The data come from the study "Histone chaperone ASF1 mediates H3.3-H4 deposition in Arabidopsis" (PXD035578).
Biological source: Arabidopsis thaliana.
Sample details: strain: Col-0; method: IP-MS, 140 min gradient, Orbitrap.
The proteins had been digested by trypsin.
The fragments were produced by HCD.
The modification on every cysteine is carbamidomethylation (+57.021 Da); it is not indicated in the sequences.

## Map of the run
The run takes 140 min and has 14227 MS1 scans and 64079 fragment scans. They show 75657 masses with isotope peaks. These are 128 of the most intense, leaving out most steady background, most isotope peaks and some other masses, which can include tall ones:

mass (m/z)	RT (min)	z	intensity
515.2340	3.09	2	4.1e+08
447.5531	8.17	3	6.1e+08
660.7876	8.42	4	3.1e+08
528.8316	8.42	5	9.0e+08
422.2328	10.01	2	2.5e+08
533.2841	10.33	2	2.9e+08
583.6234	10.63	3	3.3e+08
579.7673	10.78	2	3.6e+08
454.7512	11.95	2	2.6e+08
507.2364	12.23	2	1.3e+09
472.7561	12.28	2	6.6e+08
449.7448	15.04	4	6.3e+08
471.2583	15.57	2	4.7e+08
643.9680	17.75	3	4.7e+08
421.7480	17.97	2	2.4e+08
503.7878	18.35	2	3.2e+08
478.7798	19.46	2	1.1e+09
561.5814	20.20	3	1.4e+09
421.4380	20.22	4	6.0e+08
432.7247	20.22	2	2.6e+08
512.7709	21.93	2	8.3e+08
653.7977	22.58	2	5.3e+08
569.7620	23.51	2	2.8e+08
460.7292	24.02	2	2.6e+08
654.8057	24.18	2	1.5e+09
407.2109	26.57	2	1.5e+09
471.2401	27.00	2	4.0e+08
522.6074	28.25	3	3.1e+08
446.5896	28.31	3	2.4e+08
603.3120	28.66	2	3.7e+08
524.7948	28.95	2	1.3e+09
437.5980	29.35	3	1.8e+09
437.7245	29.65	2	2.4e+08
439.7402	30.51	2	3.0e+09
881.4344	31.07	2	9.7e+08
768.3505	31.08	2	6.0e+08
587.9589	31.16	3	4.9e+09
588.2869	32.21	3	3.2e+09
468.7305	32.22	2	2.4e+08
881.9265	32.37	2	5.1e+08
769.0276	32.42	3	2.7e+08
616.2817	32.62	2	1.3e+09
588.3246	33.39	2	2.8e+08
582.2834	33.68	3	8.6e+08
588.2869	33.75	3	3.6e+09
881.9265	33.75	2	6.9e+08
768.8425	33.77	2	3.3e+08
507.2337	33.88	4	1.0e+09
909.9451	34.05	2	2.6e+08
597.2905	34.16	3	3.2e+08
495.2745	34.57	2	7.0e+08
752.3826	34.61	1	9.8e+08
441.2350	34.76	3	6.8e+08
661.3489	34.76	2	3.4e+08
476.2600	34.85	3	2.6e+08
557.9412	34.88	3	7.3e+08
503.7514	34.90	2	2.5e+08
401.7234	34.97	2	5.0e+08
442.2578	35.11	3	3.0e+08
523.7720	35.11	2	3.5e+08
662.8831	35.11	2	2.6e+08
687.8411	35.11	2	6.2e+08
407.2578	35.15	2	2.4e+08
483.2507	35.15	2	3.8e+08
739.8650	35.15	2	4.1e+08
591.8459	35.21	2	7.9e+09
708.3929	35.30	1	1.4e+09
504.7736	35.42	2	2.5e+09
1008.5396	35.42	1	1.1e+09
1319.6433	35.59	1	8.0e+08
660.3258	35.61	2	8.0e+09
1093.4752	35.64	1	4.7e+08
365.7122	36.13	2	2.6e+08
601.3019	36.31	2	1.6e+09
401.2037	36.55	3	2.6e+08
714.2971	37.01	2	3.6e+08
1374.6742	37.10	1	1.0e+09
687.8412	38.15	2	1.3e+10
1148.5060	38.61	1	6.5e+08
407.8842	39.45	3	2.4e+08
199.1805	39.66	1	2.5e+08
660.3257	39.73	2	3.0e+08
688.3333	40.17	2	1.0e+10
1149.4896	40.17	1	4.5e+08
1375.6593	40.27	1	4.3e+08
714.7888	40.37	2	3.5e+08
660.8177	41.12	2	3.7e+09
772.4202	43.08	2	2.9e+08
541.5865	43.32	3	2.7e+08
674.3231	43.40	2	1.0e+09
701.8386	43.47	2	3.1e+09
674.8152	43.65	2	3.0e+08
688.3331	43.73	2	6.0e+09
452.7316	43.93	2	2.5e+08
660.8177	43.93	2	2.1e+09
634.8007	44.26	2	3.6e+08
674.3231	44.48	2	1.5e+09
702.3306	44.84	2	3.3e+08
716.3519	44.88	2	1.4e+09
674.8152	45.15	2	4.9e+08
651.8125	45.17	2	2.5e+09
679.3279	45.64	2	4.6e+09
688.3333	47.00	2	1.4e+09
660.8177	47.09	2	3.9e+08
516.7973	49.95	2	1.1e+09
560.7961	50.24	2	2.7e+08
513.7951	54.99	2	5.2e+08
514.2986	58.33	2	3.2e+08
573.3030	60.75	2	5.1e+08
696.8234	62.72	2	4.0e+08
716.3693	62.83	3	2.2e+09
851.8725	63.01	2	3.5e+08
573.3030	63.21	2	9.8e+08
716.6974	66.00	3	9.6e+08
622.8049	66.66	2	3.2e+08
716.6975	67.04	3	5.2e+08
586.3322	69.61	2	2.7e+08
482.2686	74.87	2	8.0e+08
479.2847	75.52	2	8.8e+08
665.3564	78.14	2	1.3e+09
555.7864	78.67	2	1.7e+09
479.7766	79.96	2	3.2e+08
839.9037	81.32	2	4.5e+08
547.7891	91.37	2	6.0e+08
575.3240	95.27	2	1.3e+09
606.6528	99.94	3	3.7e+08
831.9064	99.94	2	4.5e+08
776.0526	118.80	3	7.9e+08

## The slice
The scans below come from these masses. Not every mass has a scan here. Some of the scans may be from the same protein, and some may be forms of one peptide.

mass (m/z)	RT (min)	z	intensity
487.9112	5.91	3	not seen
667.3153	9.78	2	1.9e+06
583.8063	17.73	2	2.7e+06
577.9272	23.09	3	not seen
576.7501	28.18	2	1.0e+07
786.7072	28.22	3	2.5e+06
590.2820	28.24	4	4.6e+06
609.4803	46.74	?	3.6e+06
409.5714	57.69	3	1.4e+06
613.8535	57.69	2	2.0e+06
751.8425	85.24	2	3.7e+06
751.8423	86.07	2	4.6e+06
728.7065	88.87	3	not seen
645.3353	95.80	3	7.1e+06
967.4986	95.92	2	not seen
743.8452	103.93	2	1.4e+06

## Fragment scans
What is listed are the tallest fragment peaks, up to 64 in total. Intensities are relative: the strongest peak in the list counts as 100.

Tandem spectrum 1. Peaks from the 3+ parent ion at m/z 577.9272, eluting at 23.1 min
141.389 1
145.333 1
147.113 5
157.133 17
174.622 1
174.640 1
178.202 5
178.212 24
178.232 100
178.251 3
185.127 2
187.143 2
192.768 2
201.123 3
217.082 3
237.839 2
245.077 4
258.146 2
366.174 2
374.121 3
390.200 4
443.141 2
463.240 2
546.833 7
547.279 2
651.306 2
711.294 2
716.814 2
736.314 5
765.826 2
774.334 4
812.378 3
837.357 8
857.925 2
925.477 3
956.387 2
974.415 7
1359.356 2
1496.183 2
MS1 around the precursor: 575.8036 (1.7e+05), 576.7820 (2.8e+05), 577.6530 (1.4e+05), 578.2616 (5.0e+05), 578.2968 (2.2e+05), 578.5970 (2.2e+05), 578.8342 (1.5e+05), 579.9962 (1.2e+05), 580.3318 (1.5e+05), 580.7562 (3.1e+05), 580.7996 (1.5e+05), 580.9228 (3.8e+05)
Peptide: AIDEESLHTSSGDNEK [high, 90%]
Annotated peaks:
m/z 147.113: y1
m/z 390.200: y3
m/z 736.314: y7
m/z 837.357: y8
m/z 974.415: y9
m/z 716.814: y13 2+
m/z 774.334: y14 2+
m/z 185.127: b2
m/z 258.146: y2-H2O
m/z 765.826: y14-NH3 2+
m/z 157.133: a2
m/z 374.121: DEE internal

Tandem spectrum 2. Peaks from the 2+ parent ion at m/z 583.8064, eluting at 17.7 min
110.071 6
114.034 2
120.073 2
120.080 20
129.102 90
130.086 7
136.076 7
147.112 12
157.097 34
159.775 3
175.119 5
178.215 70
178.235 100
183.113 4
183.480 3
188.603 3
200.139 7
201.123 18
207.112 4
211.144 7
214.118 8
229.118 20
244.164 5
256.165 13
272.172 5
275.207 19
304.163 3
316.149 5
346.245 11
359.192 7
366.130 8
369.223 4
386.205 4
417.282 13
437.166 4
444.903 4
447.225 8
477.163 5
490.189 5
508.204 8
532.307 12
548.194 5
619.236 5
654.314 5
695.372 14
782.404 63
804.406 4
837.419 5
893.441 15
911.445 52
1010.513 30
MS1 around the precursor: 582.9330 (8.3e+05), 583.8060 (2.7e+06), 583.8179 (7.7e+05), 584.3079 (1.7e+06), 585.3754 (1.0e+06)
Peptide: GVVESYDAAKK [very high, 99%]
Annotated peaks:
m/z 147.112: y1
m/z 275.207: y2
m/z 346.245: y3
m/z 417.282: y4
m/z 532.307: y5
m/z 695.372: y6
m/z 782.404: y7
m/z 911.445: y8
m/z 1010.513: y9
m/z 157.097: b2
m/z 256.165: b3
m/z 130.086: y1-NH3
m/z 893.441: y8-H2O
m/z 447.225: y8-H2O 2+
m/z 129.102: a2
m/z 200.139: AK internal
m/z 201.123: VE-CO internal
m/z 229.118: VE internal
m/z 316.149: VES internal
m/z 366.130: SYD internal
m/z 386.205: DAAK internal
m/z 437.166: SYDA internal
m/z 136.076: imm Y

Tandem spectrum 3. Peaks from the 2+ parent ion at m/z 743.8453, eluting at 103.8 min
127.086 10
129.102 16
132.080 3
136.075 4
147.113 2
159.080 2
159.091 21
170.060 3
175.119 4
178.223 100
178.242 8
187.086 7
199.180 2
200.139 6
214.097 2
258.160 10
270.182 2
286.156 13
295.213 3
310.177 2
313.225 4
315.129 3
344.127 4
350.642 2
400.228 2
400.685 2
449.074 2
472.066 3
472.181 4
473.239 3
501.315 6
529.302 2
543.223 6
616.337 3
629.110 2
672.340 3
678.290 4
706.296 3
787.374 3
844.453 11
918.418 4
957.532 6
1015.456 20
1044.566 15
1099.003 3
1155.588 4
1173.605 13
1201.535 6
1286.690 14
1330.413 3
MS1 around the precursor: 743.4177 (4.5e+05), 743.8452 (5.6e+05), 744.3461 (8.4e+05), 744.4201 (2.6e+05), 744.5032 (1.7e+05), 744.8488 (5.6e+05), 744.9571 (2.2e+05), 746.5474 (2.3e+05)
Peptide: VWWPMDQAYYK [very high, 99%]
Annotated peaks:
m/z 147.113: y1
m/z 310.177: y2
m/z 473.239: y3
m/z 672.340: y5
m/z 787.374: y6
m/z 1015.456: y8
m/z 1201.535: y9
m/z 286.156: b2
m/z 129.102: y1-H2O
m/z 258.160: a2
m/z 315.129: DQA internal
m/z 344.127: PMD internal
m/z 543.223: PMDQA internal
m/z 136.075: imm Y
m/z 159.091: imm W

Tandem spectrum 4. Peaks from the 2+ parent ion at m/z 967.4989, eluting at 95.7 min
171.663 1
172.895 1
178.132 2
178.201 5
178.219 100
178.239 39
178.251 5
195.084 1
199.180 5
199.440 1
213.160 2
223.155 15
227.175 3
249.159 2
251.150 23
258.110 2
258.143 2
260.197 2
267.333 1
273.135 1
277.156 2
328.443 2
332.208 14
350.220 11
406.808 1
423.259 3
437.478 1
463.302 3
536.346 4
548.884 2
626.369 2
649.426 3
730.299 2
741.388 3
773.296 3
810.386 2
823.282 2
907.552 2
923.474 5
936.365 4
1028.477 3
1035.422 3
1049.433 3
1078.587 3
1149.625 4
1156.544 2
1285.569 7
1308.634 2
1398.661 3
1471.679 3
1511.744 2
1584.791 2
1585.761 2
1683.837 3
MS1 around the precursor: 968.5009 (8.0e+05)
Peptide: HLVIYDDGDQEILYLK [very high, 99%]
Annotated peaks:
m/z 260.197: y2
m/z 423.259: y3
m/z 536.346: y4
m/z 649.426: y5
m/z 1078.587: y9
m/z 1308.634: y11
m/z 1471.679: y12
m/z 1584.791: y13
m/z 1683.837: y14
m/z 251.150: b2
m/z 350.220: b3
m/z 463.302: b4
m/z 626.369: b5
m/z 741.388: b6
m/z 1028.477: b9
m/z 1156.544: b10
m/z 1285.569: b11
m/z 1398.661: b12
m/z 1511.744: b13
m/z 332.208: b3-H2O
m/z 223.155: a2

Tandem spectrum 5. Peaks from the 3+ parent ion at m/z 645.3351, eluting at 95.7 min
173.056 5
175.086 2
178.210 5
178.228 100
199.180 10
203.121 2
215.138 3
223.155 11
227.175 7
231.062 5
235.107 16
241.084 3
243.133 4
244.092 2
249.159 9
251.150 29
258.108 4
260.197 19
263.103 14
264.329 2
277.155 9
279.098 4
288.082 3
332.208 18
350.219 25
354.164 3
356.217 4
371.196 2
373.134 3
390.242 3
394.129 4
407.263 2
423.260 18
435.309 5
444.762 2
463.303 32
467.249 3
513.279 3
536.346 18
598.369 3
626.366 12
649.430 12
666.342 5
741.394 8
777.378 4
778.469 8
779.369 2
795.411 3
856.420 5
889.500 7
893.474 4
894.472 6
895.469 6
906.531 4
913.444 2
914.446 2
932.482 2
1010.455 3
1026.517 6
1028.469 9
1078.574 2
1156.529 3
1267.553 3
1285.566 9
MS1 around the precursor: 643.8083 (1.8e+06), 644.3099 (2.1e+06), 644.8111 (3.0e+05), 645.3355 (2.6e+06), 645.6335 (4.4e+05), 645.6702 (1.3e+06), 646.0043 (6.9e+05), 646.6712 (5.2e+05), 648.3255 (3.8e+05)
Same neutral mass as scan 4, in a different charge state and at about the same time. Recurring here: scan 4's b9, b10, b11, y2, y3, y4, y5 and y9.
Peptide: HLVIYDDGDQEILYLK [very high, 99%]
Annotated peaks:
m/z 260.197: y2
m/z 423.260: y3
m/z 536.346: y4
m/z 649.430: y5
m/z 778.469: y6
m/z 906.531: y7
m/z 1078.574: y9
m/z 251.150: b2
m/z 350.219: b3
m/z 463.303: b4
m/z 626.366: b5
m/z 741.394: b6
m/z 371.196: b6 2+
m/z 856.420: b7
m/z 913.444: b8
m/z 1028.469: b9
m/z 1156.529: b10
m/z 1285.566: b11
m/z 889.500: y7-NH3
m/z 444.762: y7-H2O 2+
m/z 332.208: b3-H2O
m/z 1010.455: b9-H2O
m/z 1267.553: b11-H2O
m/z 223.155: a2
m/z 435.309: a4
m/z 598.369: a5
m/z 173.056: DG internal
m/z 199.180: IL-CO internal
m/z 215.138: EI-CO internal
m/z 227.175: IL internal
m/z 231.062: DD internal
m/z 243.133: EI internal
m/z 244.092: DQ internal
m/z 249.159: IY-CO internal
m/z 258.108: QE internal
m/z 277.155: IY internal
m/z 279.098: YD internal
m/z 288.082: DDG internal
m/z 356.217: EIL internal
m/z 373.134: DQE internal
m/z 390.242: ILY internal
m/z 914.446: b8 13C

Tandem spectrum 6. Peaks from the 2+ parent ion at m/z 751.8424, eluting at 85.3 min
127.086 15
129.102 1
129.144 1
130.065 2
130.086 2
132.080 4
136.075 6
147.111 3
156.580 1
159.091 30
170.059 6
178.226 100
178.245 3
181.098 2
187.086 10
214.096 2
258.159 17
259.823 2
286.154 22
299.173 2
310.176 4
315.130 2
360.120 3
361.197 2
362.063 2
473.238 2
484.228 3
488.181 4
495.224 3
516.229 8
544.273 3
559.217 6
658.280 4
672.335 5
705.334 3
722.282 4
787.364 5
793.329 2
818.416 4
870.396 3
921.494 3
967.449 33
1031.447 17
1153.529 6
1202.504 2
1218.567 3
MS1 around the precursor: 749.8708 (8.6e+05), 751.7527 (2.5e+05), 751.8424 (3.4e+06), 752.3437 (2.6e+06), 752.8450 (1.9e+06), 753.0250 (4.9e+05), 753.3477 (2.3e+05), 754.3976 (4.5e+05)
Relative to scan 3, this peptide measures about 15.99 Da heavier. Recurring here: scan 3's b2, y1, y2, y3, y5 and y6. Shifted by that mass: scan 3's y8 to 1031.447.
Peptide: VWWPM[Oxidation]DQAYYK [very high, 98%]
Annotated peaks:
m/z 147.111: y1
m/z 310.176: y2
m/z 473.238: y3
m/z 544.273: y4
m/z 672.335: y5
m/z 787.364: y6
m/z 1031.447: y8
m/z 516.229: y8 2+
m/z 286.154: b2
m/z 129.102: y1-H2O
m/z 130.086: y1-NH3
m/z 870.396: y7-CH4SO
m/z 967.449: y8-CH4SO
m/z 484.228: y8-CH4SO 2+
m/z 1153.529: y9-CH4SO
m/z 258.159: a2
m/z 315.130: DQA internal
m/z 360.120: PM[Oxidation]D internal
m/z 488.181: PM[Oxidation]DQ internal
m/z 559.217: PM[Oxidation]DQA internal
m/z 722.282: PM[Oxidation]DQAY internal
m/z 136.075: imm Y
m/z 159.091: imm W

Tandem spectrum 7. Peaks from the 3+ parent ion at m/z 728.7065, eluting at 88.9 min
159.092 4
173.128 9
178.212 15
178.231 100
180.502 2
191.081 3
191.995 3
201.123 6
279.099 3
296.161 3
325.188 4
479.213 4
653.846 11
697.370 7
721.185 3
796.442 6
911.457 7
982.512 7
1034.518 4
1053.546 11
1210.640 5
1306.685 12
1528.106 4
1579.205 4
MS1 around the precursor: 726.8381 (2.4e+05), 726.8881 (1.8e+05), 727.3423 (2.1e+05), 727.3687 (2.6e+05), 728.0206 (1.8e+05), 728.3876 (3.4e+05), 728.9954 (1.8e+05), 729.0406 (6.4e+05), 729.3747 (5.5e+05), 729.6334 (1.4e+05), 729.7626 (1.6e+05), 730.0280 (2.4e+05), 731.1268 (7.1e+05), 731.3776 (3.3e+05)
Peptide: SLYDIANTPGVAADVGHINTR [high, 90%]
Annotated peaks:
m/z 697.370: y6
m/z 796.442: y7
m/z 982.512: y9
m/z 1053.546: y10
m/z 1306.685: y13
m/z 653.846: y13 2+
m/z 201.123: b2
m/z 479.213: b4
m/z 173.128: a2
m/z 325.188: PGVA internal

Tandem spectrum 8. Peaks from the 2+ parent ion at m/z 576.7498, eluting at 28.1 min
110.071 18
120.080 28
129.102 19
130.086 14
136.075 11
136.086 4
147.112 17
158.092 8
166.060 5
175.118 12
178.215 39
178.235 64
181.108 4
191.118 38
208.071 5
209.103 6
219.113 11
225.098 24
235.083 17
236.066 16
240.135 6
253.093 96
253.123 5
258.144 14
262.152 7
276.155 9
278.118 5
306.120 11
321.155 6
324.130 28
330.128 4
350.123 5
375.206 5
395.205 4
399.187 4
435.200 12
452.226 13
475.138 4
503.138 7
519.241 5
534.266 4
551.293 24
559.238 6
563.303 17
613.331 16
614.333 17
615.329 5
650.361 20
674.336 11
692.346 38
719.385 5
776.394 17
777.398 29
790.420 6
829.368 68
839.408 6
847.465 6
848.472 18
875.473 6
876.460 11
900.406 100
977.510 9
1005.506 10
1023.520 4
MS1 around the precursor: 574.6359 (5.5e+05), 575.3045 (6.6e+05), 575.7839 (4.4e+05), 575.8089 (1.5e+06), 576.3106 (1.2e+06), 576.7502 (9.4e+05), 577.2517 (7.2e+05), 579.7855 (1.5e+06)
Peptide: none found

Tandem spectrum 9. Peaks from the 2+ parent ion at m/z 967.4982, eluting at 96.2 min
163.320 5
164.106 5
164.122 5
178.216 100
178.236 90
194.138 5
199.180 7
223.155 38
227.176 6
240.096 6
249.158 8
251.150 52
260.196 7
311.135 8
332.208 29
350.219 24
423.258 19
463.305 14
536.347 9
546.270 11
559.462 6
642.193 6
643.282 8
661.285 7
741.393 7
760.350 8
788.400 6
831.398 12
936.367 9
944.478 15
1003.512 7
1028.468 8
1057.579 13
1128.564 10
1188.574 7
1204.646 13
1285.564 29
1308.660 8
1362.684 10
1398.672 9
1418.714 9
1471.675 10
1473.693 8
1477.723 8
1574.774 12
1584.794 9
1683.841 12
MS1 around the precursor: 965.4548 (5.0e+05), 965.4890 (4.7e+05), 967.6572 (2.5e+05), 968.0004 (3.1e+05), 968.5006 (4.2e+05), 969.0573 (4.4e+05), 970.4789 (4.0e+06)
Same precursor as scan 4 and at about the same time. Recurring here: scan 4's b11, b12, y2, y3, y4, y12, y13 and y14.
Peptide: HLVIYDDGDQEILYLK [very high, 99%]
Annotated peaks:
m/z 260.196: y2
m/z 423.258: y3
m/z 536.347: y4
m/z 1471.675: y12
m/z 1584.794: y13
m/z 1683.841: y14
m/z 251.150: b2
m/z 350.219: b3
m/z 463.305: b4
m/z 741.393: b6
m/z 1028.468: b9
m/z 1285.564: b11
m/z 643.282: b11 2+
m/z 1398.672: b12
m/z 332.208: b3-H2O
m/z 223.155: a2
Likely interfering peptide: LASSPDGTFLLAVDEQNR [z=2] - y5 661.285, y7 831.398, y8 944.478, y13 1477.723, y14 1574.774

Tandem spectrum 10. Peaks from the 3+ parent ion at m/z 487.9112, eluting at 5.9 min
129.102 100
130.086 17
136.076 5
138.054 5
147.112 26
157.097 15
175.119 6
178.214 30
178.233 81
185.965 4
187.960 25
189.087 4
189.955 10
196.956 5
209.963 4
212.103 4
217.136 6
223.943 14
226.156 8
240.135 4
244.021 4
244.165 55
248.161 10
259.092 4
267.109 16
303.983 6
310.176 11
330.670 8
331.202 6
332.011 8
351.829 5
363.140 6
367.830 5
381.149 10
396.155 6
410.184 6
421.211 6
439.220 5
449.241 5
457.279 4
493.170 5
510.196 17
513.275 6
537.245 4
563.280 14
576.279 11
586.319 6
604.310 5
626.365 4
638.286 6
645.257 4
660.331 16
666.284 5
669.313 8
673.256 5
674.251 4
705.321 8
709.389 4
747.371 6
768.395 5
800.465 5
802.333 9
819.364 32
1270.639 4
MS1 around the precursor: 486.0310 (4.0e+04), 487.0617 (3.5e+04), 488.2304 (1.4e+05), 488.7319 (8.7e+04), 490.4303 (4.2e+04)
Peptide: KQTVEESPNSNTK [very high, 99%]
Annotated peaks:
m/z 147.112: y1
m/z 248.161: y2
m/z 449.241: y4
m/z 563.280: y5
m/z 660.331: y6
m/z 330.670: y6 2+
m/z 747.371: y7
m/z 457.279: b4
m/z 586.319: b5
m/z 129.102: y1-H2O
m/z 130.086: y1-NH3
m/z 240.135: b2-NH3

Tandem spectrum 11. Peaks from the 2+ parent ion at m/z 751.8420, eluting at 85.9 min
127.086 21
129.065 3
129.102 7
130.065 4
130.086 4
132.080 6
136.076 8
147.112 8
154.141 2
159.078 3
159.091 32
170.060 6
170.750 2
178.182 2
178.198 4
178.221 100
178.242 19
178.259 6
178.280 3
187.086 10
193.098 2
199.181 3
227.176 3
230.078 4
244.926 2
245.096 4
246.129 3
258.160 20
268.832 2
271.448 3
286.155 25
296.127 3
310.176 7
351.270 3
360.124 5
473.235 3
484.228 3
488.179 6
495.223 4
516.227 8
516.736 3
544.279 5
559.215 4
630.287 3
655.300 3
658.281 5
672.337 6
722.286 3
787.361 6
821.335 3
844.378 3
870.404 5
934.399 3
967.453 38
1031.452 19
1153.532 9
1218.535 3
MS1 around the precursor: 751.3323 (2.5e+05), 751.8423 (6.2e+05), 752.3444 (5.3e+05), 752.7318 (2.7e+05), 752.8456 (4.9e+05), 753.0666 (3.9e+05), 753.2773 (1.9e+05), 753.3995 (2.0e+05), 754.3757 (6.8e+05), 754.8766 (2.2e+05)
The same precursor as scan 6. Shared peaks include scan 6's y1, y2, y3, y4, y5, y6, y8 and y8 2+.
Peptide: VWWPM[Oxidation]DQAYYK [very high, 99%]
Annotated peaks:
m/z 147.112: y1
m/z 310.176: y2
m/z 473.235: y3
m/z 544.279: y4
m/z 672.337: y5
m/z 787.361: y6
m/z 934.399: y7
m/z 1031.452: y8
m/z 516.227: y8 2+
m/z 286.155: b2
m/z 129.102: y1-H2O
m/z 130.086: y1-NH3
m/z 655.300: y5-NH3
m/z 870.404: y7-CH4SO
m/z 967.453: y8-CH4SO
m/z 484.228: y8-CH4SO 2+
m/z 1153.532: y9-CH4SO
m/z 258.160: a2
m/z 360.124: PM[Oxidation]D internal
m/z 488.179: PM[Oxidation]DQ internal
m/z 559.215: PM[Oxidation]DQA internal
m/z 722.286: PM[Oxidation]DQAY internal
m/z 136.076: imm Y
m/z 159.091: imm W

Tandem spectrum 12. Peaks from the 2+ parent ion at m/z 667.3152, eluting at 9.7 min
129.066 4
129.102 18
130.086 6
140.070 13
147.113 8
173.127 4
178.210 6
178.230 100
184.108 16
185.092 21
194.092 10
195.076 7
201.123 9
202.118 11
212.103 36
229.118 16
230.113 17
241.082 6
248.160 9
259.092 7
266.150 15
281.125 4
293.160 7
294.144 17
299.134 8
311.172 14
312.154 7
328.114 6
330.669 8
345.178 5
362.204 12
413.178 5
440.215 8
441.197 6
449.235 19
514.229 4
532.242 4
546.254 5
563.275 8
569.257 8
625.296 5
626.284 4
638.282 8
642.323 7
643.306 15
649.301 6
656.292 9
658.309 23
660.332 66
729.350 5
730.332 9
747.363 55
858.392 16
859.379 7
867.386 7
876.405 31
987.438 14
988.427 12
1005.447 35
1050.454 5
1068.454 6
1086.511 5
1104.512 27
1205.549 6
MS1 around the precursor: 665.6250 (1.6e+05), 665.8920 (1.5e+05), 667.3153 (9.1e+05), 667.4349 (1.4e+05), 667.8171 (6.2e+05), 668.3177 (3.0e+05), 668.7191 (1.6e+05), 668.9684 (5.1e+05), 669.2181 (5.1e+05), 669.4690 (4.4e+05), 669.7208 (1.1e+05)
Against scan 10, the neutral mass is about 128.10 Da lighter. The peaks in common include scan 10's y1, y2, y4, y5, y6, y6 2+ and y7.
Peptide: QTVEESPNSNTK [very high, 99%]
Annotated peaks:
m/z 147.113: y1
m/z 248.160: y2
m/z 362.204: y3
m/z 449.235: y4
m/z 563.275: y5
m/z 660.332: y6
m/z 330.669: y6 2+
m/z 747.363: y7
m/z 876.405: y8
m/z 1005.447: y9
m/z 1104.512: y10
m/z 230.113: b2
m/z 129.102: y1-H2O
m/z 130.086: y1-NH3
m/z 345.178: y3-NH3
m/z 546.254: y5-NH3
m/z 642.323: y6-H2O
m/z 643.306: y6-NH3
m/z 729.350: y7-H2O
m/z 730.332: y7-NH3
m/z 858.392: y8-H2O
m/z 859.379: y8-NH3
m/z 987.438: y9-H2O
m/z 988.427: y9-NH3
m/z 1086.511: y10-H2O
m/z 212.103: b2-H2O
m/z 311.172: b3-H2O
m/z 312.154: b3-NH3
m/z 440.215: b4-H2O
m/z 441.197: b4-NH3
m/z 569.257: b5-H2O
m/z 656.292: b6-H2O
m/z 867.386: b8-H2O
m/z 1068.454: b10-H2O
m/z 202.118: a2
m/z 658.309: parent-H2O 2+
m/z 173.127: TV-CO internal
m/z 185.092: SP internal
m/z 201.123: TV internal
m/z 229.118: VE internal
m/z 241.082: EE-H2O internal
m/z 259.092: EE internal
m/z 281.125: SPN-H2O internal
m/z 299.134: SPN internal
m/z 413.178: PNSN internal
m/z 514.229: PNSNT internal

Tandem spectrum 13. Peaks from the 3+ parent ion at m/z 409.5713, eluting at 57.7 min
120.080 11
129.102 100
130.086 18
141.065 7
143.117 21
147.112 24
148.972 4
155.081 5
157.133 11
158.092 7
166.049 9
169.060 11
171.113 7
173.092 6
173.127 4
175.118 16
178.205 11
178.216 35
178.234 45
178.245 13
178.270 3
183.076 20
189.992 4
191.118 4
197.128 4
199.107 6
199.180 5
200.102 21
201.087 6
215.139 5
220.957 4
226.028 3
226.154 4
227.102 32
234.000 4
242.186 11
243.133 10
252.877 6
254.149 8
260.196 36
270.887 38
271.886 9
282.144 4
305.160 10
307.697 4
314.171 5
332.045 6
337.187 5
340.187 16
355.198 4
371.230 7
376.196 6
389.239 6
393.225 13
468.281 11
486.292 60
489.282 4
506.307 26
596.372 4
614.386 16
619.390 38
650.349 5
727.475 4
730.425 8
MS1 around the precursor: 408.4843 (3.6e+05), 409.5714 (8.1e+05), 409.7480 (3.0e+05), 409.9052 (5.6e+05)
Peptide: EGLEALKPELK [very high, 99%]
Annotated peaks:
m/z 147.112: y1
m/z 260.196: y2
m/z 389.239: y3
m/z 486.292: y4
m/z 614.386: y5
m/z 307.697: y5 2+
m/z 727.475: y6
m/z 129.102: y1-H2O
m/z 130.086: y1-NH3
m/z 242.186: y2-H2O
m/z 371.230: y3-H2O
m/z 468.281: y4-H2O
m/z 596.372: y5-H2O
m/z 169.060: b2-H2O
m/z 282.144: b3-H2O
m/z 314.171: LEA internal
m/z 337.187: KPE-H2O internal
m/z 340.187: PEL internal
m/z 355.198: KPE internal

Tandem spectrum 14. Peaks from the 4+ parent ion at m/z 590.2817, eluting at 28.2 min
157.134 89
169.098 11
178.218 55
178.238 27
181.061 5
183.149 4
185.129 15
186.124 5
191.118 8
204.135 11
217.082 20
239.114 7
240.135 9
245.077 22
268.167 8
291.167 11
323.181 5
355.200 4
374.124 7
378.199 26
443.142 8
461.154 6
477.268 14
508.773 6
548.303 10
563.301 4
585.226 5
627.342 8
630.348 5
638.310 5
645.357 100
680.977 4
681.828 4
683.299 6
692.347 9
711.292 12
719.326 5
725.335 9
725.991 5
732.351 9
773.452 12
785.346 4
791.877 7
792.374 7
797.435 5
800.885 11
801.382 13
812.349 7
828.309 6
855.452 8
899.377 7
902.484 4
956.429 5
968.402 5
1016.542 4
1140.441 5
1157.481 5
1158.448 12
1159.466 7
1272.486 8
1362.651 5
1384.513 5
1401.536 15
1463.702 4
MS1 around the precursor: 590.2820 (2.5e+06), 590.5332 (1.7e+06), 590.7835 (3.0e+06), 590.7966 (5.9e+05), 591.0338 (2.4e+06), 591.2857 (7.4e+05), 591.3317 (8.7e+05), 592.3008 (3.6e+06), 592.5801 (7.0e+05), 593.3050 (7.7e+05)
Relative to scan 1, this peptide measures about 626.34 Da heavier. Recurring here: scan 1's b2. Moved by the same mass: that scan's y1 to 773.452 (y8 here), y3 to 1016.542 (y10 here), y7 to 1362.651 (y14 here), y8 to 1463.702 (y15 here).
Peptide: AIDEESLHTSSGDNEKPAVSSGK [very high, 99%]
Annotated peaks:
m/z 204.135: y2
m/z 291.167: y3
m/z 378.199: y4
m/z 477.268: y5
m/z 548.303: y6
m/z 645.357: y7
m/z 323.181: y7 2+
m/z 773.452: y8
m/z 902.484: y9
m/z 1016.542: y10
m/z 508.773: y10 2+
m/z 638.310: y13 2+
m/z 1362.651: y14
m/z 681.828: y14 2+
m/z 1463.702: y15
m/z 732.351: y15 2+
m/z 800.885: y16 2+
m/z 725.335: y21 3+
m/z 185.129: b2
m/z 186.124: y2-H2O
m/z 627.342: y7-H2O
m/z 791.877: y16-H2O 2+
m/z 792.374: y16-NH3 2+
m/z 157.134: a2
m/z 169.098: PA internal
m/z 217.082: ES internal
m/z 239.114: HT internal
m/z 245.077: DE internal
m/z 268.167: PAV internal
m/z 355.200: EKP internal
m/z 461.154: DEES internal
m/z 801.382: y16 2+ 13C

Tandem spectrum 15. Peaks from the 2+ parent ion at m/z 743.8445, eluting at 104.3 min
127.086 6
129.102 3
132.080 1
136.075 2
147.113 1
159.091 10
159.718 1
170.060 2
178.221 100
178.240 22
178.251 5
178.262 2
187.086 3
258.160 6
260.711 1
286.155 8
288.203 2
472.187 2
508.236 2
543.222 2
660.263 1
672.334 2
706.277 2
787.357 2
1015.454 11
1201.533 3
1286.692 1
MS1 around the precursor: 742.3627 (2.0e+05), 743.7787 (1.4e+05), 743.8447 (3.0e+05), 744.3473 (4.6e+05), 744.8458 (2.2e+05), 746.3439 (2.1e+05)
The same precursor as scan 3 and at about the same time. Recurring here: that scan's b2, y1, y5, y6, y8 and y9.
Peptide: VWWPMDQAYYK [very high, 98%]
Annotated peaks:
m/z 147.113: y1
m/z 672.334: y5
m/z 787.357: y6
m/z 1015.454: y8
m/z 508.236: y8 2+
m/z 1201.533: y9
m/z 286.155: b2
m/z 129.102: y1-H2O
m/z 258.160: a2
m/z 472.187: PMDQ internal
m/z 543.222: PMDQA internal
m/z 136.075: imm Y
m/z 159.091: imm W

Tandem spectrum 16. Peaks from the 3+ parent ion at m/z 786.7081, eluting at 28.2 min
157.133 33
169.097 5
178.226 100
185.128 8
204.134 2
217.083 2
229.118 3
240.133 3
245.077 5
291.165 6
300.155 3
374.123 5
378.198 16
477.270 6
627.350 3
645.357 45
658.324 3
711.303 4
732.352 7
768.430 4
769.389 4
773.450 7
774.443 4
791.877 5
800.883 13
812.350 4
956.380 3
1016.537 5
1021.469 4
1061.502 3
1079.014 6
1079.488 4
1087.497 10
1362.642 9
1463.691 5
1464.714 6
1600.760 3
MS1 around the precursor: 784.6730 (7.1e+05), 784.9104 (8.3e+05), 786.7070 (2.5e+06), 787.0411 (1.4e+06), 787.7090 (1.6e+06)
The same neutral mass as scan 14, in a different charge state and at about the same time. The peaks in common include scan 14's y5, y7, y8, y10, y14, y15, y15 2+ and y16 2+.
Peptide: AIDEESLHTSSGDNEKPAVSSGK [very high, 99%]
Annotated peaks:
m/z 204.134: y2
m/z 291.165: y3
m/z 378.198: y4
m/z 477.270: y5
m/z 645.357: y7
m/z 773.450: y8
m/z 1016.537: y10
m/z 1362.642: y14
m/z 1463.691: y15
m/z 732.352: y15 2+
m/z 1600.760: y16
m/z 800.883: y16 2+
m/z 1087.497: y21 2+
m/z 185.128: b2
m/z 300.155: b3
m/z 627.350: y7-H2O
m/z 791.877: y16-H2O 2+
m/z 1021.469: y20-NH3 2+
m/z 157.133: a2
m/z 169.097: PA internal
m/z 217.083: ES internal
m/z 229.118: ID internal
m/z 245.077: DE internal

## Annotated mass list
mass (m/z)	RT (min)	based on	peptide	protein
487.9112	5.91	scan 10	KQTVEESPNSNTK	PDS5C
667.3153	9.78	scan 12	QTVEESPNSNTK	PDS5C
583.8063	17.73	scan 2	GVVESYDAAKK	PDS5C
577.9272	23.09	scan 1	AIDEESLHTSSGDNEK	PDS5C
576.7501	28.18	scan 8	not assigned	-
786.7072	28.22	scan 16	AIDEESLHTSSGDNEKPAVSSGK	PDS5C
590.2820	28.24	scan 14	AIDEESLHTSSGDNEKPAVSSGK	PDS5C
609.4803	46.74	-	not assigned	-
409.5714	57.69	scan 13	EGLEALKPELK	At1g53240
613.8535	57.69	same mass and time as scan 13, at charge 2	EGLEALKPELK	At1g53240
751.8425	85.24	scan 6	VWWPM[Oxidation]DQAYYK	PDS5C
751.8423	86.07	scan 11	VWWPM[Oxidation]DQAYYK	PDS5C
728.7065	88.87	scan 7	SLYDIANTPGVAADVGHINTR	At1g53240 (or a close relative)
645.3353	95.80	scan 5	HLVIYDDGDQEILYLK	PDS5C
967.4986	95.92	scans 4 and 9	HLVIYDDGDQEILYLK	PDS5C
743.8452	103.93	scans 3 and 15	VWWPMDQAYYK	PDS5C

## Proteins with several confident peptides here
- Scans 1, 2, 3, 4, 5, 6, 9, 10, 11, 12, 14, 15 and 16: 7 peptides of Sister chromatid cohesion protein PDS5 homolog C (PDS5C, Q8GUP3). These scans cover residues 549-571, 581-593, 615-636 and 638-653 of its 873 residues.
- Scans 7 and 13: 2 peptides of Malate dehydrogenase 1, mitochondrial (At1g53240, Q9ZP06). These scans cover residues 59-79 and 319-329 of its 341 residues. 1 of the peptides could also come from a close relative.